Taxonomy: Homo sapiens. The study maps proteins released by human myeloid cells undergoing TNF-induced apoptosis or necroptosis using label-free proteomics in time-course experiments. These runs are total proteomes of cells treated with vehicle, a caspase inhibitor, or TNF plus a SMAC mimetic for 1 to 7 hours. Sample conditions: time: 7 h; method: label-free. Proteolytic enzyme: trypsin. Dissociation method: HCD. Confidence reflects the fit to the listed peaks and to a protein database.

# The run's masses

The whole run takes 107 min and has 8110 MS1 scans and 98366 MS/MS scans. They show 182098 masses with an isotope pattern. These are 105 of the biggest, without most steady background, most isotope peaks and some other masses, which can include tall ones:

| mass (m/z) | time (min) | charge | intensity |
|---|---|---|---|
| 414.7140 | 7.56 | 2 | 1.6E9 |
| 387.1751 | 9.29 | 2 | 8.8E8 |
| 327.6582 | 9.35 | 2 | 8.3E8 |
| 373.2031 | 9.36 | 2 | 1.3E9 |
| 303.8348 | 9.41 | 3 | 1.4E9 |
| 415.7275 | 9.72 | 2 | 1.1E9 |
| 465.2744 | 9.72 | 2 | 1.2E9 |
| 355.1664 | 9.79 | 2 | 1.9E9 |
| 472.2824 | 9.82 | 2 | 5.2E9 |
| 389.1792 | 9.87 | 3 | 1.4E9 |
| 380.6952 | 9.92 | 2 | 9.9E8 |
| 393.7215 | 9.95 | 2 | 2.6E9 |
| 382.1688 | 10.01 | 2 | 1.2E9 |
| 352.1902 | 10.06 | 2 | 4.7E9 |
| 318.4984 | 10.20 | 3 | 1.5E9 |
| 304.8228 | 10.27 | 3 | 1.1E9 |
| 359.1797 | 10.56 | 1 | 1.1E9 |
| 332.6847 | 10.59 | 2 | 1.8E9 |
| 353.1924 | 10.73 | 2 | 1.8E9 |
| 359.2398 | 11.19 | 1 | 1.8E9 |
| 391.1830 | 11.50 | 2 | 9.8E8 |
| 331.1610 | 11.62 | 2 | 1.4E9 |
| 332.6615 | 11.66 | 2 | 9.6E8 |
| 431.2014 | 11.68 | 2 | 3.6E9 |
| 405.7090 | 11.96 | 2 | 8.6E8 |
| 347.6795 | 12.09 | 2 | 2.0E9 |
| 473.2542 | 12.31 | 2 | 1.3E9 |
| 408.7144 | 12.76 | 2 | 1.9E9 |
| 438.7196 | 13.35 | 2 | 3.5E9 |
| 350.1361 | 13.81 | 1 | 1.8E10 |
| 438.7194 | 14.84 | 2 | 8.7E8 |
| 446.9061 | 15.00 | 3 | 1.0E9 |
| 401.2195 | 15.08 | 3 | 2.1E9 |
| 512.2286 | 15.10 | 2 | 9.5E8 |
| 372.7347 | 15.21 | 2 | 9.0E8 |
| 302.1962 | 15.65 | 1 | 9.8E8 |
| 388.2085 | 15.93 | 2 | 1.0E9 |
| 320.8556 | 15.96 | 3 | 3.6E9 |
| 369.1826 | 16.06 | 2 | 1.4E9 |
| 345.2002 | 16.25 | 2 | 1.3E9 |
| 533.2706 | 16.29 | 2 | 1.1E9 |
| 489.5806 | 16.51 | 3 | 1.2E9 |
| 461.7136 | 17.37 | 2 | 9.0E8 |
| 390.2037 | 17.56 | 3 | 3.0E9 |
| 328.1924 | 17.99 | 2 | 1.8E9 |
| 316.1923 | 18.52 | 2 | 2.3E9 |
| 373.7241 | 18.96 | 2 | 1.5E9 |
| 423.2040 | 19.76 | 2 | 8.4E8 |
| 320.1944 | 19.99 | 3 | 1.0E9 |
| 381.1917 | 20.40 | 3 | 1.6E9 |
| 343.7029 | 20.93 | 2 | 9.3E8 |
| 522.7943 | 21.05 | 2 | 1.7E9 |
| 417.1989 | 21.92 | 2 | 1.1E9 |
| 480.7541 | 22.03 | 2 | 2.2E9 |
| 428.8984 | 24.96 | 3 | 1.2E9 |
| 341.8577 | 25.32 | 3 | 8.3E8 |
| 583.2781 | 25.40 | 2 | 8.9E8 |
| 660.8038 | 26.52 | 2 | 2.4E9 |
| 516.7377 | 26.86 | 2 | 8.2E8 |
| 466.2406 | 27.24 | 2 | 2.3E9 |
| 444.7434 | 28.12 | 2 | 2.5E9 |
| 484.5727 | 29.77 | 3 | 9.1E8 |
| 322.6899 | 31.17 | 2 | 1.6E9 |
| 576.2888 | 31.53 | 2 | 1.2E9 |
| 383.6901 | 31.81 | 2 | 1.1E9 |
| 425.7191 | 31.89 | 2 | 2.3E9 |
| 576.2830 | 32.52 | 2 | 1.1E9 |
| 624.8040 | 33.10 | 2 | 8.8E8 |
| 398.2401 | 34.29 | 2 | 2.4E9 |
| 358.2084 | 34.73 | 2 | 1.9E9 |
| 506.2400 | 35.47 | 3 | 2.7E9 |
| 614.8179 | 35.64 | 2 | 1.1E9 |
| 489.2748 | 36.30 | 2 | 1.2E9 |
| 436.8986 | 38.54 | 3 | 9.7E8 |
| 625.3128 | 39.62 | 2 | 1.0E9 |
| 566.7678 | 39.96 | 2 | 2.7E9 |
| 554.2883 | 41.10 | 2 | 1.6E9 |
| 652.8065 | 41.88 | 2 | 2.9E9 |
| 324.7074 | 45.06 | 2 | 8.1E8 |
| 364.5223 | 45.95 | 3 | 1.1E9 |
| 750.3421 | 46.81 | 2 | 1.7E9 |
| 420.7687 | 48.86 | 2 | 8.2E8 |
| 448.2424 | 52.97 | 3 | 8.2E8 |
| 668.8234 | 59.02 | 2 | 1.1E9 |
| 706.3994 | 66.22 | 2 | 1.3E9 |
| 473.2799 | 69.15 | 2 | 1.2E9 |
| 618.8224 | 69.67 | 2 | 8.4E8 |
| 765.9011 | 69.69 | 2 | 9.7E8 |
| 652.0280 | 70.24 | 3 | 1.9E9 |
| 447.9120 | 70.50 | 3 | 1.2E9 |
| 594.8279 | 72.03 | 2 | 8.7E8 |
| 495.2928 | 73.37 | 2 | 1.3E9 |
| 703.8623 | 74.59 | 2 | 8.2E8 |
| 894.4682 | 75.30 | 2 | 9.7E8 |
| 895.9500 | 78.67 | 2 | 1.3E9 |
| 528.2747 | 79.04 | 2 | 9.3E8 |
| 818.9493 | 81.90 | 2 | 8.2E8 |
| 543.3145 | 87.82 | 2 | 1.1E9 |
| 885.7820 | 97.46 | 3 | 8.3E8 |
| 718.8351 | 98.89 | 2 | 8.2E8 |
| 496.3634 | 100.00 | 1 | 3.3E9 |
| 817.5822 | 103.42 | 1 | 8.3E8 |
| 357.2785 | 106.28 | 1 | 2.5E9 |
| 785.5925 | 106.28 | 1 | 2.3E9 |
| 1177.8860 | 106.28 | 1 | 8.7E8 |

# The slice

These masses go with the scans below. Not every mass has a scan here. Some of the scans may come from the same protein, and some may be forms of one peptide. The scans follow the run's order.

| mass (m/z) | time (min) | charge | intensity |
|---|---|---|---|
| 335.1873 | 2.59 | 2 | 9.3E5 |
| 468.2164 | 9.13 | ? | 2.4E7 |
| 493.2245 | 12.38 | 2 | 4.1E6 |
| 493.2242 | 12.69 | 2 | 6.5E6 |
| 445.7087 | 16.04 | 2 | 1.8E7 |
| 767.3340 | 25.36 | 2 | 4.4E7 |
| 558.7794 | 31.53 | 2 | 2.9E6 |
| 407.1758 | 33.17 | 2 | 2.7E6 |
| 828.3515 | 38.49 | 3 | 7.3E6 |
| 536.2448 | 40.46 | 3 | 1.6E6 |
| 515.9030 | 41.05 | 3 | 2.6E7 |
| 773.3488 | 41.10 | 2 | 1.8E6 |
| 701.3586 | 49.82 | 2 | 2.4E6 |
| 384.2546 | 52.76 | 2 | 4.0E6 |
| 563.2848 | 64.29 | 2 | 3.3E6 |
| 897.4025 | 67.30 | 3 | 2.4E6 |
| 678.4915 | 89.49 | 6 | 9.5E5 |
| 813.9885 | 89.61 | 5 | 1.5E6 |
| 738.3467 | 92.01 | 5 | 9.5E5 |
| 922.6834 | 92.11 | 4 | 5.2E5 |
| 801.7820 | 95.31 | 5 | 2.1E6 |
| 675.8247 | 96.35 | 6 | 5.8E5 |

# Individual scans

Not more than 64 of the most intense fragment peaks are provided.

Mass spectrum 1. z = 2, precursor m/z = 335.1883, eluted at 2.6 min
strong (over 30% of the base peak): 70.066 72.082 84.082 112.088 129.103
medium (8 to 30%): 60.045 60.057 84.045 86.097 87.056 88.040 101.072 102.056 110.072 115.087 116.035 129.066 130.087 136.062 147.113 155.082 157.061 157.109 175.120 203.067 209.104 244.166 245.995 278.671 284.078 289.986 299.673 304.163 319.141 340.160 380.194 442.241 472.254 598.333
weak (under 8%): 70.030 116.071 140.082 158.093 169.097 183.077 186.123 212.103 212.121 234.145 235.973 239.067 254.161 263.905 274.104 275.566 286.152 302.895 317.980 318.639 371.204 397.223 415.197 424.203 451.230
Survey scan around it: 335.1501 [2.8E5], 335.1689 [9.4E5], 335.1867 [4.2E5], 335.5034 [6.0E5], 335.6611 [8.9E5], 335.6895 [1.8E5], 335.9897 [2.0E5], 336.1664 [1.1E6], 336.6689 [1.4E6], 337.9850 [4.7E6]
Leading candidate: AGVAHSK (very high, 99%)
Protein: Mediator of RNA polymerase II transcription subunit 15 (MED15, Q96RN5)
Ion assignments:
- y1, 147.113
- y2, 234.145
- y3, 371.204
- y4, 442.241
- y6, 598.333
- y6(2+), 299.673
- b2, 129.066
- y1-18, 129.103
- y1-17, 130.087
- a2, 101.072
- immonium S, 60.045
- immonium V, 72.082
- immonium K-17, 84.082
- immonium H, 110.072

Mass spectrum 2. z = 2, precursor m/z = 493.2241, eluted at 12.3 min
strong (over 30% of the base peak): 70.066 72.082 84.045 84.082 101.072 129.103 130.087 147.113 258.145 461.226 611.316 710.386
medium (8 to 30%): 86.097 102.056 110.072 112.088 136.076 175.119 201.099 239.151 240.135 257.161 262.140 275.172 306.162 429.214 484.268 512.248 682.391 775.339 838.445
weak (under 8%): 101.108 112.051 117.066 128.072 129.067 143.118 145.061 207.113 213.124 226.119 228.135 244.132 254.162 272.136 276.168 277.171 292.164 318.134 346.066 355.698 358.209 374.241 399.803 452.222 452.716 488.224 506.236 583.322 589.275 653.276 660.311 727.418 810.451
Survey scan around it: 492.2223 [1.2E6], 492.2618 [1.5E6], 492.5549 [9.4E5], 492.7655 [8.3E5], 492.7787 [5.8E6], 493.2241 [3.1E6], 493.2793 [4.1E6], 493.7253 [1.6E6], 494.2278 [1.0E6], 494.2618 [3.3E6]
Leading candidate: RDFSM[+15.9949]ADK (high, 90%)
Protein: Coatomer subunit beta' (COPB2, P35606)
Ion assignments:
- y1, 147.113
- y2, 262.140
- b2, 272.136
- b4, 506.236
- b5, 653.276
- y1-18, 129.103
- y1-17, 130.087
- y2-18, 244.132
- b4-18, 488.224
- b5-64, 589.275
- b5-18(2+), 318.134
- b6-64, 660.311
- b7-64, 775.339
- p-64(2+), 461.226
- immonium K-17, 84.082
- immonium K, 101.108
- immonium R-17, 112.088

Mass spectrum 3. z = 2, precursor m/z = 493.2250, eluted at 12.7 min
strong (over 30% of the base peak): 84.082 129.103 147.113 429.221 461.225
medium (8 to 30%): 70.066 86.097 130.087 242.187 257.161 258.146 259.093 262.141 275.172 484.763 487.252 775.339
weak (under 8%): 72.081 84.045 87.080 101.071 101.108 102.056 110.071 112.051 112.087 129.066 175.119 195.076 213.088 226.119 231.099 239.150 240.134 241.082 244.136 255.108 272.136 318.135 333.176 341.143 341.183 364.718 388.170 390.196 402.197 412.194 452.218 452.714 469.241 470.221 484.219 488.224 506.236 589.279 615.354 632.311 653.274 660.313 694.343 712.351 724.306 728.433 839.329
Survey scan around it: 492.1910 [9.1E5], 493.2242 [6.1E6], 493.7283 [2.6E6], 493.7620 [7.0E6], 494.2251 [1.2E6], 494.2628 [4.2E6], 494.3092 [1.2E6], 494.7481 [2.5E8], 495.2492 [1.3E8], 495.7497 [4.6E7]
The same precursor as scan 2 and at about the same time. The peaks in common include that scan's b2, b4, b5, y1 and y2.
Leading candidate: RDFSM[+15.9949]ADK (very high, 99%)
Protein: Coatomer subunit beta' (COPB2, P35606)
Ion assignments:
- y1, 147.113
- y2, 262.141
- y3, 333.176
- b2, 272.136
- b4, 506.236
- b5, 653.274
- b6, 724.306
- b7, 839.329
- y1-18, 129.103
- y1-17, 130.087
- b2-17, 255.108
- b4-18, 488.224
- b5-18(2+), 318.135
- b6-64, 660.313
- b7-64, 775.339
- a2, 244.136
- p-64(2+), 461.225
- p-18(2+), 484.219
- immonium K-17, 84.082
- immonium K, 101.108
- immonium R-17, 112.087

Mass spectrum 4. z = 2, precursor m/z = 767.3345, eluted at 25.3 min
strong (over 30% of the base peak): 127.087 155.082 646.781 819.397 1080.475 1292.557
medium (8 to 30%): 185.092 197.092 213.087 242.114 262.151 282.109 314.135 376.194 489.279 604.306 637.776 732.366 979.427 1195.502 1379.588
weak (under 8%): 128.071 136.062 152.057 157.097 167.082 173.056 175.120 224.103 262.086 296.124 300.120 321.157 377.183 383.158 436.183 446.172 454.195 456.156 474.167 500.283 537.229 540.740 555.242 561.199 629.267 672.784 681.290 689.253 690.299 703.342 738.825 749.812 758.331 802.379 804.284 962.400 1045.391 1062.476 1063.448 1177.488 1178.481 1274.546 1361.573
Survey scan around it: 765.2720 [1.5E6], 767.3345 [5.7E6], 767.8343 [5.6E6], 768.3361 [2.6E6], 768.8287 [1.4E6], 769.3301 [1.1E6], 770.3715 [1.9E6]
Leading candidate: GPSPDTC[+57.0215]SQDLNSR (very high, 99%)
Protein: Cystatin-F (CST7, O76096)
Ion assignments:
- y1, 175.120
- y2, 262.151
- y3, 376.194
- y4, 489.279
- y5, 604.306
- y6, 732.366
- y7, 819.397
- y8, 979.427
- y9, 1080.475
- y9(2+), 540.740
- y10, 1195.502
- y11, 1292.557
- y11(2+), 646.781
- y12, 1379.588
- y12(2+), 690.299
- y13(2+), 738.825
- b2, 155.082
- b3, 242.114
- b5, 454.195
- b6, 555.242
- b10, 1045.391
- y8-17, 962.400
- y9-17, 1063.448
- y10-18, 1177.488
- y10-17, 1178.481
- y11-18, 1274.546
- y11-18(2+), 637.776
- y12-18, 1361.573
- y12-18(2+), 681.290
- b3-18, 224.103
- b4-18, 321.157
- b5-18, 436.183
- b6-18, 537.229
- a2, 127.087
- p-18(2+), 758.331
- internal PS-28, 157.097
- internal PS-18, 167.082
- internal PS, 185.092
- internal PD, 213.087
- internal TC[+57.0215], 262.086
- internal SPD-18, 282.109
- internal PDT-18, 296.124
- internal SPD, 300.120
- internal PDT, 314.135
- internal PDTC[+57.0215], 474.167
- internal PDTC[+57.0215]S, 561.199
- internal PDTC[+57.0215]SQ, 689.253

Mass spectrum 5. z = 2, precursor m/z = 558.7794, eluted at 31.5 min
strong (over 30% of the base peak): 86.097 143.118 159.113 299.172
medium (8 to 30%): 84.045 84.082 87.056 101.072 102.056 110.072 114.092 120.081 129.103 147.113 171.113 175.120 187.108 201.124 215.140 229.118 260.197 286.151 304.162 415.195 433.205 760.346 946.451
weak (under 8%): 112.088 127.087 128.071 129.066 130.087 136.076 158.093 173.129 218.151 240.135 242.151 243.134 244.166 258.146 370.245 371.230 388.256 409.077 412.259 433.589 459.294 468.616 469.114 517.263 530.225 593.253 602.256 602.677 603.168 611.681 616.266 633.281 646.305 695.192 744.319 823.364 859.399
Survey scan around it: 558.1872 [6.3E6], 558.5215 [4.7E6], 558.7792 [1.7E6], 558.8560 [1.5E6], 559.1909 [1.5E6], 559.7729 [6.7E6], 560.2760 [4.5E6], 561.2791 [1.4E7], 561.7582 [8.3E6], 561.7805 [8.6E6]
Leading candidate: GISVNEGDTPK (very high, 99%)
Protein: AF4/FMR2 family member 2 (AFF2, P51816)
Ion assignments:
- y1, 147.113
- y2, 244.166
- y5, 517.263
- y6, 646.305
- y7, 760.346
- y9, 946.451
- b2, 171.113
- b3, 258.146
- y1-18, 129.103
- y1-17, 130.087
- b3-18, 240.135
- a2, 143.118
- immonium E-18, 84.045
- immonium K-17, 84.082
- immonium L/I, 86.097
- immonium N, 87.056
- immonium E, 102.056

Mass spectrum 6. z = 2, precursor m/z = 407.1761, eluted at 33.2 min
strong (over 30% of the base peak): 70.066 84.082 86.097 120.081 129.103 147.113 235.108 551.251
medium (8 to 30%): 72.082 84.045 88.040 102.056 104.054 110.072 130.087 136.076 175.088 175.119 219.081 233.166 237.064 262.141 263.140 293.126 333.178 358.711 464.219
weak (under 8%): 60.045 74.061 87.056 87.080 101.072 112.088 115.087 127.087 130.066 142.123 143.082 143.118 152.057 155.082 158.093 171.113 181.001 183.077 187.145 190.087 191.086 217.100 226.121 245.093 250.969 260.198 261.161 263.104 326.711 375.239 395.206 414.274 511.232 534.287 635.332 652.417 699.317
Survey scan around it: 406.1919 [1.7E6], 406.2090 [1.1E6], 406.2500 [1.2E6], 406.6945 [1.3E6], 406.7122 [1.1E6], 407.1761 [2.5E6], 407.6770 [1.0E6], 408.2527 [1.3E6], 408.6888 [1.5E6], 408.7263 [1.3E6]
Relative to scan 3, the neutral mass is about 172.10 Da lighter. Recurring here: that scan's y1, y2 and y3.
Leading candidate: DFSMADK (very high, 98%)
Protein: Coatomer subunit beta' (COPB2, P35606)
Ion assignments:
- y1, 147.113
- y2, 262.141
- y3, 333.178
- y4, 464.219
- y5, 551.251
- b2, 263.104
- y1-18, 129.103
- y1-17, 130.087
- b2-18, 245.093
- a1, 88.040
- a2, 235.108
- immonium S, 60.045
- immonium K-17, 84.082
- immonium M, 104.054
- immonium F, 120.081

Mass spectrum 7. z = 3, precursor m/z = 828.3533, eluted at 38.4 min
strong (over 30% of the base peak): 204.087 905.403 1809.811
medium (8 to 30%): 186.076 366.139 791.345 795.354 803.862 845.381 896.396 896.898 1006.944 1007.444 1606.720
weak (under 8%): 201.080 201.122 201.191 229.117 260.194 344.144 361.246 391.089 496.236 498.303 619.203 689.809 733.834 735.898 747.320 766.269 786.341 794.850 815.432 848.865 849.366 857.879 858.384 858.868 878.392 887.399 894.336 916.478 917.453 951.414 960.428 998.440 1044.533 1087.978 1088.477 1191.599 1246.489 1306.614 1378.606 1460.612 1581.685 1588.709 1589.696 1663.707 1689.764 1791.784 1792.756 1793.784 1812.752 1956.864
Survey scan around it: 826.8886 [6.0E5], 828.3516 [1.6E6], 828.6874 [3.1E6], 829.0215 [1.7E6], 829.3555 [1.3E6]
Leading candidate: LDDC[+57.0215]DFQTN[+876.3223]HTLK (high, 90%)
Protein: Cystatin-F (CST7, O76096)
Ion assignments:
- y2, 260.194
- y3, 361.246
- y4, 498.303
- y11, 1378.606
- y11(2+), 689.809
- y12(2+), 747.320
- b2, 229.117
- b3, 344.144
- b5, 619.203
- b6, 766.269
- b7, 894.336
- b10, 1246.489
- b12, 1460.612
- a2, 201.122
- HexNAc-H2O oxonium, 186.076
- HexNAc oxonium, 204.087
- HexHexNAc oxonium, 366.139
- Y0(2+), 803.862
- Y1(2+), 905.403
- Y2(2+), 1006.944
- Y3(2+), 1087.978
- Y0, 1606.720
- Y1, 1809.811
- internal DDC[+57.0215], 391.089
- Y2(2+) isotope, 1007.444
- Y3(2+) isotope, 1088.477

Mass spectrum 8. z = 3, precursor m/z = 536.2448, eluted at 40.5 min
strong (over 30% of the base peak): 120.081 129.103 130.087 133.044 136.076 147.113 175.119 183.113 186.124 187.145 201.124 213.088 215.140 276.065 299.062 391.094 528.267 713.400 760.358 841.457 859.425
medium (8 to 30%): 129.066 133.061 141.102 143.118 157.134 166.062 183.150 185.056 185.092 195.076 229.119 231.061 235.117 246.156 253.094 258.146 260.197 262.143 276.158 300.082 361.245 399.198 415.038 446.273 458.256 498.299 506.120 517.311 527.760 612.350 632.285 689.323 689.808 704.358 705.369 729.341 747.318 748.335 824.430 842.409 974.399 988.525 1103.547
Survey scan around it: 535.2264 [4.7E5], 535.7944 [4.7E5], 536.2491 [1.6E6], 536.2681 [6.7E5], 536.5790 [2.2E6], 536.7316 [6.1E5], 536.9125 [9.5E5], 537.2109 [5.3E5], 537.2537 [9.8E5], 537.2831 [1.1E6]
Leading candidate: LDDC[+57.0215]DFQTNHTLK (very high, 99%)
Protein: Cystatin-F (CST7, O76096)
Ion assignments:
- y1, 147.113
- y2, 260.197
- y3, 361.245
- y4, 498.299
- y5, 612.350
- y6, 713.400
- y7, 841.457
- y8, 988.525
- y9, 1103.547
- y10(2+), 632.285
- y11(2+), 689.808
- y12(2+), 747.318
- b2, 229.119
- y1-18, 129.103
- y1-17, 130.087
- y7-17, 824.430
- a2, 201.124
- internal DDC[+57.0215], 391.094
- internal DDC[+57.0215]D, 506.120
- immonium F, 120.081
- immonium C(cam), 133.044

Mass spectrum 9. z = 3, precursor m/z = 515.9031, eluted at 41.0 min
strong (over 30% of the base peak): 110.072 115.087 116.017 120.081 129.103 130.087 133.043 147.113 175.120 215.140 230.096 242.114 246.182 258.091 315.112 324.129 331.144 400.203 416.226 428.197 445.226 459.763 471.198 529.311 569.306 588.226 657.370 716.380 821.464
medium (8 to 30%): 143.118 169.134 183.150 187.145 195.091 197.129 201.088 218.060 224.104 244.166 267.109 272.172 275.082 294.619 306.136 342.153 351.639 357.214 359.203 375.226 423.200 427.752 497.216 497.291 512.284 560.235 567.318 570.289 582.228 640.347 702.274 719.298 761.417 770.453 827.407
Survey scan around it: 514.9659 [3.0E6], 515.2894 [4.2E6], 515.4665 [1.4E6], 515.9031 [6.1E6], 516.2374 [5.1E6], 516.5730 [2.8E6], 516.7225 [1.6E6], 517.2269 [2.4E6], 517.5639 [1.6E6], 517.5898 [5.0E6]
Leading candidate: PC[+57.0215]GLC[+57.0215]NQFGHEVK (very high, 99%)
Protein: 5'-3' exoribonuclease 2 (XRN2, Q9H0D6)
Ion assignments:
- y1, 147.113
- y2, 246.182
- y3, 375.226
- y4, 512.284
- y5, 569.306
- y6, 716.380
- b2, 258.091
- b3, 315.112
- b4, 428.197
- b5, 588.226
- b6, 702.274
- y1-18, 129.103
- y1-17, 130.087
- y3-18, 357.214
- y7-17, 827.407
- a2, 230.096
- a4, 400.203
- a5, 560.235
- internal GHE, 324.129
- internal C[+57.0215]GL, 331.144
- internal GHEV, 423.200
- internal FGHE, 471.198
- immonium H, 110.072
- immonium F, 120.081
- immonium C(cam), 133.043

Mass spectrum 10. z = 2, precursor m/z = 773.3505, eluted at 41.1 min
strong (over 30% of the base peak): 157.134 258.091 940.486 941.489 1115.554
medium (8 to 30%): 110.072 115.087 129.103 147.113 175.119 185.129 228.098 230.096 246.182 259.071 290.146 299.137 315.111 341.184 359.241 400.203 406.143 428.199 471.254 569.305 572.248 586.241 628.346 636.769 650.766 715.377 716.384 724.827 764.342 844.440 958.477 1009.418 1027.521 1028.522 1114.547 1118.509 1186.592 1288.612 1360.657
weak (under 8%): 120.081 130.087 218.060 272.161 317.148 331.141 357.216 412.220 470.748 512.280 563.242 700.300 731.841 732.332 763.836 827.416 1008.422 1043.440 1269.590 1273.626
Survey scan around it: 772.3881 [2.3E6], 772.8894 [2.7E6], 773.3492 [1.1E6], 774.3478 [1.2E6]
Same neutral mass as scan 9, at another charge and at about the same time. The peaks in common include that scan's b2, b3, b4, y1, y2, y4 and y5.
Leading candidate: PC[+57.0215]GLC[+57.0215]NQFGHEVK (very high, 99%)
Protein: 5'-3' exoribonuclease 2 (XRN2, Q9H0D6)
Ion assignments:
- y1, 147.113
- y2, 246.182
- y4, 512.280
- y5, 569.305
- y7, 844.440
- y8, 958.477
- y9, 1118.509
- y11, 1288.612
- y12(2+), 724.827
- b2, 258.091
- b3, 315.111
- b4, 428.199
- b10(2+), 586.241
- b11(2+), 650.766
- b12(2+), 700.300
- y1-18, 129.103
- y1-17, 130.087
- y3-18, 357.216
- y7-17, 827.416
- a2, 230.096
- a4, 400.203
- p-18(2+), 764.342
- immonium H, 110.072
- immonium F, 120.081

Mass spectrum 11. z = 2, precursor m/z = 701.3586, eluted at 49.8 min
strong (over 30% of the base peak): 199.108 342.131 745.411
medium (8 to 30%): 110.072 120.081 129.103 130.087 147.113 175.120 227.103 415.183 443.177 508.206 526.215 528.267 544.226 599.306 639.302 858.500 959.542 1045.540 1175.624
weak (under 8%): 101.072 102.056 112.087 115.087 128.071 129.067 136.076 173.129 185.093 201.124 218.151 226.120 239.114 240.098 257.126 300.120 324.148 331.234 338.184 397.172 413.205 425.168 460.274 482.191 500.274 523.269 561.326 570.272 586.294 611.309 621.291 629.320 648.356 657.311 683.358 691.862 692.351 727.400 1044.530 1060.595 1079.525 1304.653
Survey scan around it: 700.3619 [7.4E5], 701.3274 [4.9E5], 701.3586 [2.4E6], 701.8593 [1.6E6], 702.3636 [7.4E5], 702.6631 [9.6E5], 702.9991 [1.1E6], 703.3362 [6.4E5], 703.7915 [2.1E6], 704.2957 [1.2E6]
Leading candidate: PEDTTIPSTELAK (very high, 99%)
Protein: 26S proteasome non-ATPase regulatory subunit 8 (PSMD8, P48556)
Ion assignments:
- y1, 147.113
- y2, 218.151
- y3, 331.234
- y4, 460.274
- y5, 561.326
- y6, 648.356
- y7, 745.411
- y8, 858.500
- y9, 959.542
- y10, 1060.595
- y11, 1175.624
- y12, 1304.653
- b2, 227.103
- b3, 342.131
- b4, 443.177
- b5, 544.226
- b6, 657.311
- y1-18, 129.103
- y1-17, 130.087
- y2-17, 201.124
- y7-18, 727.400
- b4-18, 425.168
- b5-18, 526.215
- b6-18, 639.302
- a2, 199.108
- a4, 415.183
- a6, 629.320
- p-18(2+), 692.351
- internal PS, 185.093
- internal PSTEL, 528.267
- internal PSTELA, 599.306
- immonium E, 102.056

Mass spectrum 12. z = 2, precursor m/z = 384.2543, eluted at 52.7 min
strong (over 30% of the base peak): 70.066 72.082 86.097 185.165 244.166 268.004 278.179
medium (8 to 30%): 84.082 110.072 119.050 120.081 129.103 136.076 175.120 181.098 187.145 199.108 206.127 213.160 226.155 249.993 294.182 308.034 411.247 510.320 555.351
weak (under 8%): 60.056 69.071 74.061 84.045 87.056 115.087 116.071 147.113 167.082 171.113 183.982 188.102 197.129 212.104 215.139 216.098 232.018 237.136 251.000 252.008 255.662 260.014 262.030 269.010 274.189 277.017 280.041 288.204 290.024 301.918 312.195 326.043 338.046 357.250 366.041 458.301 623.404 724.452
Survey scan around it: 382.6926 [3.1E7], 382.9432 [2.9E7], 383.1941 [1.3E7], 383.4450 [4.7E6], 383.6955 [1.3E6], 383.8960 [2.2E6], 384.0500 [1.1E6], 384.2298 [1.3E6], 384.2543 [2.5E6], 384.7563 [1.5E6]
Leading candidate: VLPTIPK (moderate, 80%)
Protein: Coatomer subunit beta' (COPB2, P35606) (or a close relative), if the peptide is right
Ion assignments:
- y1, 147.113
- y2, 244.166
- y3, 357.250
- y4, 458.301
- y5, 555.351
- y5(2+), 278.179
- b2, 213.160
- y1-18, 129.103
- y2-18, 226.155
- a2, 185.165
- internal PT-28, 171.113
- internal PT-18, 181.098
- internal TI-28, 187.145
- internal TI-18, 197.129
- internal PT, 199.108
- internal TI, 215.139
- internal LPT-18, 294.182
- internal LPT, 312.195
- immonium P, 70.066
- immonium V, 72.082
- immonium T, 74.061
- immonium K-17, 84.082
- immonium L/I, 86.097

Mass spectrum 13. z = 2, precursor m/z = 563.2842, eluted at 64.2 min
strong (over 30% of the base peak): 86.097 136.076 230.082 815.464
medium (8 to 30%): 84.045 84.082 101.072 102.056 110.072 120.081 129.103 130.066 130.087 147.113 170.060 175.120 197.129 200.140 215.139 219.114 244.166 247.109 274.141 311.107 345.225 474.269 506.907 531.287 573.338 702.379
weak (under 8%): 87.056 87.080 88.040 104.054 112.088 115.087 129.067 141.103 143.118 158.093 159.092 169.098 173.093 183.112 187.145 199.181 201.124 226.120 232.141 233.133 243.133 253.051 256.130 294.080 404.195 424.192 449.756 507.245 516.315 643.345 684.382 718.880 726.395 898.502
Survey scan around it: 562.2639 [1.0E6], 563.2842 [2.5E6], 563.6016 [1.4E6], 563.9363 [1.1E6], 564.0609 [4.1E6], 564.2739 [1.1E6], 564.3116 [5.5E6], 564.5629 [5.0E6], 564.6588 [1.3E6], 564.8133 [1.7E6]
Leading candidate: YM[+15.9949]LEVEIGR (very high, 99%)
Protein: Cystatin-F (CST7, O76096)
Ion assignments:
- y1, 175.120
- y2, 232.141
- y3, 345.225
- y4, 474.269
- y5, 573.338
- y6, 702.379
- y7, 815.464
- b2, 311.107
- b3, 424.192
- y1-17, 158.093
- y8-64, 898.502
- b2-64, 247.109
- p-64(2+), 531.287
- internal LE-28, 215.139
- internal LE, 243.133
- immonium E-18, 84.045
- immonium L/I, 86.097
- immonium E, 102.056
- immonium M, 104.054
- immonium R-17, 112.088
- immonium Y, 136.076

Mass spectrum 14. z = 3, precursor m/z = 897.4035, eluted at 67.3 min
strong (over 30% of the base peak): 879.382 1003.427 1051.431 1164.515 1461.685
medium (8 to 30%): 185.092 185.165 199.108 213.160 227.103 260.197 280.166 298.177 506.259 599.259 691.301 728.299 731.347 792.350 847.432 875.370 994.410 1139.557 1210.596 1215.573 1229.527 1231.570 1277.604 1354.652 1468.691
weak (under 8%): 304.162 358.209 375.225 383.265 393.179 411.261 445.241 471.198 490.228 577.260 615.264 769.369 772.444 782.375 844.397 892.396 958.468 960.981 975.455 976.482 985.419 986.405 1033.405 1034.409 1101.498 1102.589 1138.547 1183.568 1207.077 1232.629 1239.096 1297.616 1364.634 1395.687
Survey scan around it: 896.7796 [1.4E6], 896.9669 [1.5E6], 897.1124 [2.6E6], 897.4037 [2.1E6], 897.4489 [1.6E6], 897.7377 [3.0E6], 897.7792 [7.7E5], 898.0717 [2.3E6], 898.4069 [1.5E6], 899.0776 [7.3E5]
Leading candidate: GEFHQEFQPEPSLLGDSTNSGEER (very high, 99%)
Protein: Isoform 2 of Leucine-rich repeat and calponin homology domain-containing protein 1 (LRCH1, Q9Y2L9-2) (or a close relative)
Ion assignments:
- y2, 304.162
- y4, 490.228
- y5, 577.260
- y6, 691.301
- y7, 792.350
- y8, 879.382
- y9, 994.410
- y10, 1051.431
- y11, 1164.515
- y12, 1277.604
- y13, 1364.634
- y14, 1461.685
- y14(2+), 731.347
- y16(2+), 844.397
- b4, 471.198
- b5, 599.259
- b6, 728.299
- b7, 875.370
- b8, 1003.427
- b10, 1229.527
- b10(2+), 615.264
- y10-17, 1034.409
- y20-18(2+), 1101.498
- b8-18, 985.419
- b8-17, 986.405
- internal PS, 185.092
- internal PE-28, 199.108
- internal PE, 227.103
- internal PSL-18, 280.166
- internal PSL, 298.177
- internal PSLL, 411.261

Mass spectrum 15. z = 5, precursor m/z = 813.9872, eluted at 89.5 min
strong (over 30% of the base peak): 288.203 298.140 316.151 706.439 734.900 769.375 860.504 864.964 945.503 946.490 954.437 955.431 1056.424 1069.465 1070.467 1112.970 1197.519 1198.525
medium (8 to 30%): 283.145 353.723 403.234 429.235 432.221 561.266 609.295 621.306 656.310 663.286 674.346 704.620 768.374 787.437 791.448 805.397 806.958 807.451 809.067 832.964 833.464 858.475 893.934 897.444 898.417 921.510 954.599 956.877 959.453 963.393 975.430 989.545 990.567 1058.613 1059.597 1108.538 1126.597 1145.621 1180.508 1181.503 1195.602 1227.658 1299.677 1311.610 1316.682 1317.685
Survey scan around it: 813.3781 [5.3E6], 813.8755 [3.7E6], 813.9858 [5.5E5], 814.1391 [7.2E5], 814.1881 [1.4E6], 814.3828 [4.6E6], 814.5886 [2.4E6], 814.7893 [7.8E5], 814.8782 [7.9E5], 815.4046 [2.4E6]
Leading candidate: AQPNHDPNTHHC[+57.0215]LC[+57.0215]GADADLIM[+15.9949]LGLATHEPNFTIIR (high, 90%)
Protein: 5'-3' exoribonuclease 2 (XRN2, Q9H0D6)
Ion assignments:
- y2, 288.203
- y7, 860.504
- y8, 989.545
- y9, 1126.597
- y10, 1227.658
- y13(2+), 734.900
- y14(2+), 791.448
- y15(2+), 864.964
- y16(2+), 921.510
- b6, 663.286
- b9, 975.430
- b17(2+), 963.393
- b19(2+), 1056.424
- b19(3+), 704.620
- b20(2+), 1112.970
- y15-64(2+), 832.964
- y15-64(2+) isotope, 833.464
Likely interfering peptide: DSLLQDGEFSMDLR [z=2] - b3 316.151, y3 403.234, b4 429.235, y5 621.306, y6 768.374, y8 954.437, y9 1069.465, y10 1197.519

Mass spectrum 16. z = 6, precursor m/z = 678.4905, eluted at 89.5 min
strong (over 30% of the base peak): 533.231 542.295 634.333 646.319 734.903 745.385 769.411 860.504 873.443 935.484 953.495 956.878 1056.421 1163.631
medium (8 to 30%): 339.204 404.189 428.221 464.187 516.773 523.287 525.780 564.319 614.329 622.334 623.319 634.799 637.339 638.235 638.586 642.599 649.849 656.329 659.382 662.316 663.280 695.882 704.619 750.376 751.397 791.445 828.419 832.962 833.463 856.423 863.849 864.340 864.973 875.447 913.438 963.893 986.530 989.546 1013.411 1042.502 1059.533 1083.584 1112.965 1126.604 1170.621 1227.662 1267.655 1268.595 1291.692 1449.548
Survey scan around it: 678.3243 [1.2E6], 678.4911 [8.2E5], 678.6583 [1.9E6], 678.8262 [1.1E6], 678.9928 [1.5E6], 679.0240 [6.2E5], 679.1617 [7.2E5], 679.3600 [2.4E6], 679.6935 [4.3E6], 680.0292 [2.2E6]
The same neutral mass as scan 15, in a different charge state and at about the same time. Recurring here: that scan's b20(2+), y7, y8, y9, y10, y13(2+), y14(2+) and y15(2+).
Leading candidate: AQPNHDPNTHHC[+57.0215]LC[+57.0215]GADADLIM[+15.9949]LGLATHEPNFTIIR (high, 90%)
Protein: 5'-3' exoribonuclease 2 (XRN2, Q9H0D6)
Ion assignments:
- y7, 860.504
- y8, 989.546
- y9, 1126.604
- y10, 1227.662
- y10(2+), 614.329
- y11(2+), 649.849
- y13(2+), 734.903
- y14(2+), 791.445
- y15(2+), 864.973
- b6, 663.280
- b17(3+), 642.599
- b19(2+), 1056.421
- b19(3+), 704.619
- b20(2+), 1112.965
- y15-64(2+), 832.962
- internal PNHD, 464.187
- y15-64(2+) isotope, 833.463
Likely interfering peptide: KLDPDSIPSPIQVIENDR [z=3] - y3 404.189, y4 533.231, y5 646.319, b6 656.329, y6 745.385, b7 769.411, y7 873.443, b9 953.495, y8 986.530, y9 1083.584, b11 1163.631, y10 1170.621, b12 1291.692

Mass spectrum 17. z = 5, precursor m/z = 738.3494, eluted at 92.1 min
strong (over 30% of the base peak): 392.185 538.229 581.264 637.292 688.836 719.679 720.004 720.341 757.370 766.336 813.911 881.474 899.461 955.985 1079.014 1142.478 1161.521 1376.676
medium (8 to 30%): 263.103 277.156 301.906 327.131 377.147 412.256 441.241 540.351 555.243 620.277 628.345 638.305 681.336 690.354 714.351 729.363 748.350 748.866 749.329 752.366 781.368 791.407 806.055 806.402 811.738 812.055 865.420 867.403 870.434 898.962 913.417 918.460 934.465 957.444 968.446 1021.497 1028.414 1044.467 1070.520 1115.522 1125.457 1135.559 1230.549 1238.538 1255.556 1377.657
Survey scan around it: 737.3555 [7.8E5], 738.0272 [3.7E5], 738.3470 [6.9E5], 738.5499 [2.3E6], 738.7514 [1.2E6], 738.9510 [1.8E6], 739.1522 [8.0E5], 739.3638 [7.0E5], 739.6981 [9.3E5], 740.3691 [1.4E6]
Leading candidate: PNPNDVEFDNLYLDMNGIIHPC[+57.0215]THPEDKPAPK (very high, 99%)
Protein: 5'-3' exoribonuclease 2 (XRN2, Q9H0D6)
Ion assignments:
- y4, 412.256
- y5, 540.351
- y8, 881.474
- y8(2+), 441.241
- y12, 1376.676
- y12(2+), 688.836
- y13(2+), 757.370
- y14(2+), 813.911
- y16(2+), 898.962
- y17(2+), 955.985
- y18(2+), 1021.497
- y18(3+), 681.336
- y19(2+), 1079.014
- y19(3+), 719.679
- y20(2+), 1135.559
- y21(3+), 811.738
- b5, 538.229
- b6, 637.292
- b7, 766.336
- b8, 913.417
- b10, 1142.478
- b11, 1255.556
- y13-18(2+), 748.350
- b6-17, 620.277
- b10-17, 1125.457
- b11-17, 1238.538
- internal FD, 263.103
- internal LY, 277.156
- internal PND, 327.131
- internal FDN, 377.147
- internal YLD, 392.185
- internal PNDVE, 555.243
- y16(2+) isotope, 899.461

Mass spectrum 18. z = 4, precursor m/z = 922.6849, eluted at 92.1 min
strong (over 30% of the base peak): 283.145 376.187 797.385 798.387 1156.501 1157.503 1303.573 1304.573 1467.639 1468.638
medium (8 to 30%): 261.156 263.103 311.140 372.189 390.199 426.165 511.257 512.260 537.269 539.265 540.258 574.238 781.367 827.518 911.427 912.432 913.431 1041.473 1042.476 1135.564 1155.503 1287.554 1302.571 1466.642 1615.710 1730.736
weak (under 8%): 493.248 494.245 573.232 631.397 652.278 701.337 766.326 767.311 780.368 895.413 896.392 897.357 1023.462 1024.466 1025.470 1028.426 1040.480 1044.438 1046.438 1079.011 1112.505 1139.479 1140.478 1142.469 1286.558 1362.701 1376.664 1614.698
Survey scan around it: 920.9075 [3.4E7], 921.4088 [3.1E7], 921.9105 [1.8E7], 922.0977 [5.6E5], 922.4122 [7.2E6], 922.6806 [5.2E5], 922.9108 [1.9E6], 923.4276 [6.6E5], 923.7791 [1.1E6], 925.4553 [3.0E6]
Same neutral mass as scan 17, at another charge and at about the same time. Recurring here: that scan's b7, b10, y12, y19(2+) and y20(2+).
Leading candidate: PNPNDVEFDNLYLDMNGIIHPC[+57.0215]THPEDKPAPK (low, 60%)
Protein: 5'-3' exoribonuclease 2 (XRN2, Q9H0D6), if the peptide is right
Ion assignments:
- y12, 1376.664
- y19(2+), 1079.011
- y20(2+), 1135.564
- b7, 766.326
- b9, 1028.426
- b10, 1142.469
- b8-17, 896.392

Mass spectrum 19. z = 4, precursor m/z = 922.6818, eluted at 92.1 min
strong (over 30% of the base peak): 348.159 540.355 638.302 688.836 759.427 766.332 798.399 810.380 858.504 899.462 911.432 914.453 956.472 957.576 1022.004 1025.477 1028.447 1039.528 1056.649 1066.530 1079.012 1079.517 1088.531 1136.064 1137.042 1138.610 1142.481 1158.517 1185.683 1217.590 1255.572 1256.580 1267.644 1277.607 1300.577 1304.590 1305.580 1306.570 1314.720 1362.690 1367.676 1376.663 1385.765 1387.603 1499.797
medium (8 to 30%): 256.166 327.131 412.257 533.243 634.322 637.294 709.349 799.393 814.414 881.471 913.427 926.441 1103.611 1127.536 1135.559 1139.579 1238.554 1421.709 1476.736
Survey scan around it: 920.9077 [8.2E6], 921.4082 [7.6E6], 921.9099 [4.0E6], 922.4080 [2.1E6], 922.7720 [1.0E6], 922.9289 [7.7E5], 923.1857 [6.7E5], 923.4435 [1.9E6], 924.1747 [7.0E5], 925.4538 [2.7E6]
Same neutral mass as scan 17, at another charge and at about the same time. Recurring here: scan 17's b11, y4, y5, y8, y12, y12(2+), y19(2+) and y20(2+).
Leading candidate: PNPNDVEFDNLYLDMNGIIHPC[+57.0215]THPEDKPAPK (high, 90%)
Protein: 5'-3' exoribonuclease 2 (XRN2, Q9H0D6)
Ion assignments:
- y4, 412.257
- y5, 540.355
- y8, 881.471
- y12, 1376.663
- y12(2+), 688.836
- y19(2+), 1079.012
- y20(2+), 1135.559
- b6, 637.294
- b7, 766.332
- b9, 1028.447
- b10, 1142.481
- b11, 1255.572
- b11-17, 1238.554
- y19(2+) isotope, 1079.517
- y20(2+) isotope, 1136.064
- b11 isotope, 1256.580

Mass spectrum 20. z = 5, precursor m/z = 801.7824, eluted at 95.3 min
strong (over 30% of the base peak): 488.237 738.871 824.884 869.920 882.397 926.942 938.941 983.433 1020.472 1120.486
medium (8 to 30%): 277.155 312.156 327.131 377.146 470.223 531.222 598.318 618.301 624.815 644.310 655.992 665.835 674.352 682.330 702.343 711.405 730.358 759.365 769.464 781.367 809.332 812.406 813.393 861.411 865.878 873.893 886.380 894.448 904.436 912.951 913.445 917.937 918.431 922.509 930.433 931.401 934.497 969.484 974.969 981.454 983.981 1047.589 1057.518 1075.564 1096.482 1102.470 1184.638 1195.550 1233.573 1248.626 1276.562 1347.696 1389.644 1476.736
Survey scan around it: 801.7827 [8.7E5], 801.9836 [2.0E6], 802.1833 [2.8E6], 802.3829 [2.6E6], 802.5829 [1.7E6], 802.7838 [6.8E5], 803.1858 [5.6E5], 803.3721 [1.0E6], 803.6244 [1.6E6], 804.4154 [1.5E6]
Leading candidate: IPVDASKPNPNDVEFDNLYLDMNGIIHPC[+57.0215]THPEDK (very high, 99%)
Protein: 5'-3' exoribonuclease 2 (XRN2, Q9H0D6)
Ion assignments:
- y4, 488.237
- y7, 886.380
- y8, 983.433
- y9, 1120.486
- y10, 1233.573
- y12(2+), 702.343
- y13(2+), 759.365
- y14(2+), 824.884
- y15(2+), 882.397
- y16(2+), 938.941
- y17(2+), 1020.472
- b7, 711.405
- b9, 922.509
- b12, 1248.626
- b12(2+), 624.815
- b13, 1347.696
- b13(2+), 674.352
- b14, 1476.736
- b14(2+), 738.871
- b15(2+), 812.406
- b16(2+), 869.920
- b17(2+), 926.942
- y4-18, 470.223
- y9-18, 1102.470
- y15-17(2+), 873.893
- y16-17(2+), 930.433
- b13-17(2+), 665.835
- b14-17(2+), 730.358
- b16-17(2+), 861.411
- b17-18(2+), 917.937
- b17-17(2+), 918.431
- b18-17(2+), 974.969
- internal LY, 277.155
- internal PVD, 312.156
- internal PND, 327.131
- internal FDN, 377.146
- internal PVDASK, 598.318

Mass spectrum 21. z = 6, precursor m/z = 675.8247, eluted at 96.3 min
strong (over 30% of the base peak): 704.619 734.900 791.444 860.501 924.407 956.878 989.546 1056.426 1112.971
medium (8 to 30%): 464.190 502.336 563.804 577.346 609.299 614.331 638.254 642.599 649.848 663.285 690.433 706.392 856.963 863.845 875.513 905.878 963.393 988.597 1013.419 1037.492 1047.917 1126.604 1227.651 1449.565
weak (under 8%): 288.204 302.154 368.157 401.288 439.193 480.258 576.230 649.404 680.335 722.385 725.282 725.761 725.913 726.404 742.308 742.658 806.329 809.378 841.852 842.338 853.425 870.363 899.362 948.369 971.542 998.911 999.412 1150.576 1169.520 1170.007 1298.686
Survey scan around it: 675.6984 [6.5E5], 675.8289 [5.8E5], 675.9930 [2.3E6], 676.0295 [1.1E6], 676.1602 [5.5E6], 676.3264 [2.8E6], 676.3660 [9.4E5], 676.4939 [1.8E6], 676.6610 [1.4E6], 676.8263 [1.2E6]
Compared with scan 16, the neutral mass is about 15.99 Da lighter. Shared peaks include that scan's y7, y8, y9, y10, y10(2+), y11(2+), y13(2+) and y14(2+). Shifted by that mass, divided by the ion's charge: scan 16's y15(2+) to 856.963.
Leading candidate: AQPNHDPNTHHC[+57.0215]LC[+57.0215]GADADLIMLGLATHEPNFTIIR (very high, 99%)
Protein: 5'-3' exoribonuclease 2 (XRN2, Q9H0D6)
Ion assignments:
- y2, 288.204
- y3, 401.288
- y4, 502.336
- y5, 649.404
- y7, 860.501
- y8, 989.546
- y9, 1126.604
- y9(2+), 563.804
- y10, 1227.651
- y10(2+), 614.331
- y11, 1298.686
- y11(2+), 649.848
- y12(2+), 706.392
- y13(2+), 734.900
- y14(2+), 791.444
- y15(2+), 856.963
- b6, 663.285
- b14(2+), 841.852
- b15(2+), 870.363
- b16(2+), 905.878
- b17(2+), 963.393
- b17(3+), 642.599
- b18(2+), 998.911
- b19(2+), 1056.426
- b19(3+), 704.619
- b20(2+), 1112.971
- b20(3+), 742.308
- b21(2+), 1169.520
- b19-17(2+), 1047.917
- internal MLG, 302.154
- internal THE, 368.157
- internal ATHE, 439.193
- internal PNHD, 464.190
- b18(2+) isotope, 999.412

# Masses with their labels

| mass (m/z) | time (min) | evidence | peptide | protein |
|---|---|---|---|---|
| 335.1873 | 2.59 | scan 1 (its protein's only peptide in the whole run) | AGVAHSK | MED15 (rests on one peptide) |
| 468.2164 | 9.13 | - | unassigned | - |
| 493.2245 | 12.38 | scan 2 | RDFSM[+15.9949]ADK | COPB2 |
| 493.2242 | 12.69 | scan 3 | RDFSM[+15.9949]ADK | COPB2 |
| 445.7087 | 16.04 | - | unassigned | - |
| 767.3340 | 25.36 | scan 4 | GPSPDTC[+57.0215]SQDLNSR | CST7 |
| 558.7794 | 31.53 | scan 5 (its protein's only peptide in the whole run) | GISVNEGDTPK | AFF2 (rests on one peptide) |
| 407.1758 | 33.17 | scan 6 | DFSMADK | COPB2 |
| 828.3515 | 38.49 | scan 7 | LDDC[+57.0215]DFQTN[+876.3223]HTLK | CST7 |
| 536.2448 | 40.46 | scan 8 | LDDC[+57.0215]DFQTNHTLK | CST7 |
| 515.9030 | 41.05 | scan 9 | PC[+57.0215]GLC[+57.0215]NQFGHEVK | XRN2 |
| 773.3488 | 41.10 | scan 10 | PC[+57.0215]GLC[+57.0215]NQFGHEVK | XRN2 |
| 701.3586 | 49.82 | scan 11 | PEDTTIPSTELAK | PSMD8 |
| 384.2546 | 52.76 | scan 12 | VLPTIPK (uncertain) | COPB2 (or a close relative), if the peptide is right |
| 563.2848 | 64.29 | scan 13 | YM[+15.9949]LEVEIGR | CST7 |
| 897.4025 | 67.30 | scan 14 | GEFHQEFQPEPSLLGDSTNSGEER | LRCH1 (or a close relative) |
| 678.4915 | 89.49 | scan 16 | AQPNHDPNTHHC[+57.0215]LC[+57.0215]GADADLIM[+15.9949]LGLATHEPNFTIIR | XRN2 |
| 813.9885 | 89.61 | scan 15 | AQPNHDPNTHHC[+57.0215]LC[+57.0215]GADADLIM[+15.9949]LGLATHEPNFTIIR | XRN2 |
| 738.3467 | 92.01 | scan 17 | PNPNDVEFDNLYLDMNGIIHPC[+57.0215]THPEDKPAPK | XRN2 |
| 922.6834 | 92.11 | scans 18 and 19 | PNPNDVEFDNLYLDMNGIIHPC[+57.0215]THPEDKPAPK | XRN2 |
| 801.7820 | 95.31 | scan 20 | IPVDASKPNPNDVEFDNLYLDMNGIIHPC[+57.0215]THPEDK | XRN2 |
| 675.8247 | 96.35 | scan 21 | AQPNHDPNTHHC[+57.0215]LC[+57.0215]GADADLIMLGLATHEPNFTIIR | XRN2 |

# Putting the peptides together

- Scans 2, 3 and 6: 2 peptides of Coatomer subunit beta' (COPB2, P35606). These scans cover residues 601-608 of its 906 residues. Scan 12 may belong here too.
- Scans 4, 7, 8 and 13: 3 peptides of Cystatin-F (CST7, O76096). These scans cover residues 20-33, 88-96 and 107-119 of its 145 residues.
- Scans 9, 10, 15, 16, 17, 19, 20 and 21: 4 peptides of 5'-3' exoribonuclease 2 (XRN2, Q9H0D6). These scans cover residues 34-72, 217-252 and 262-274 of its 950 residues. Scan 18 may belong here too.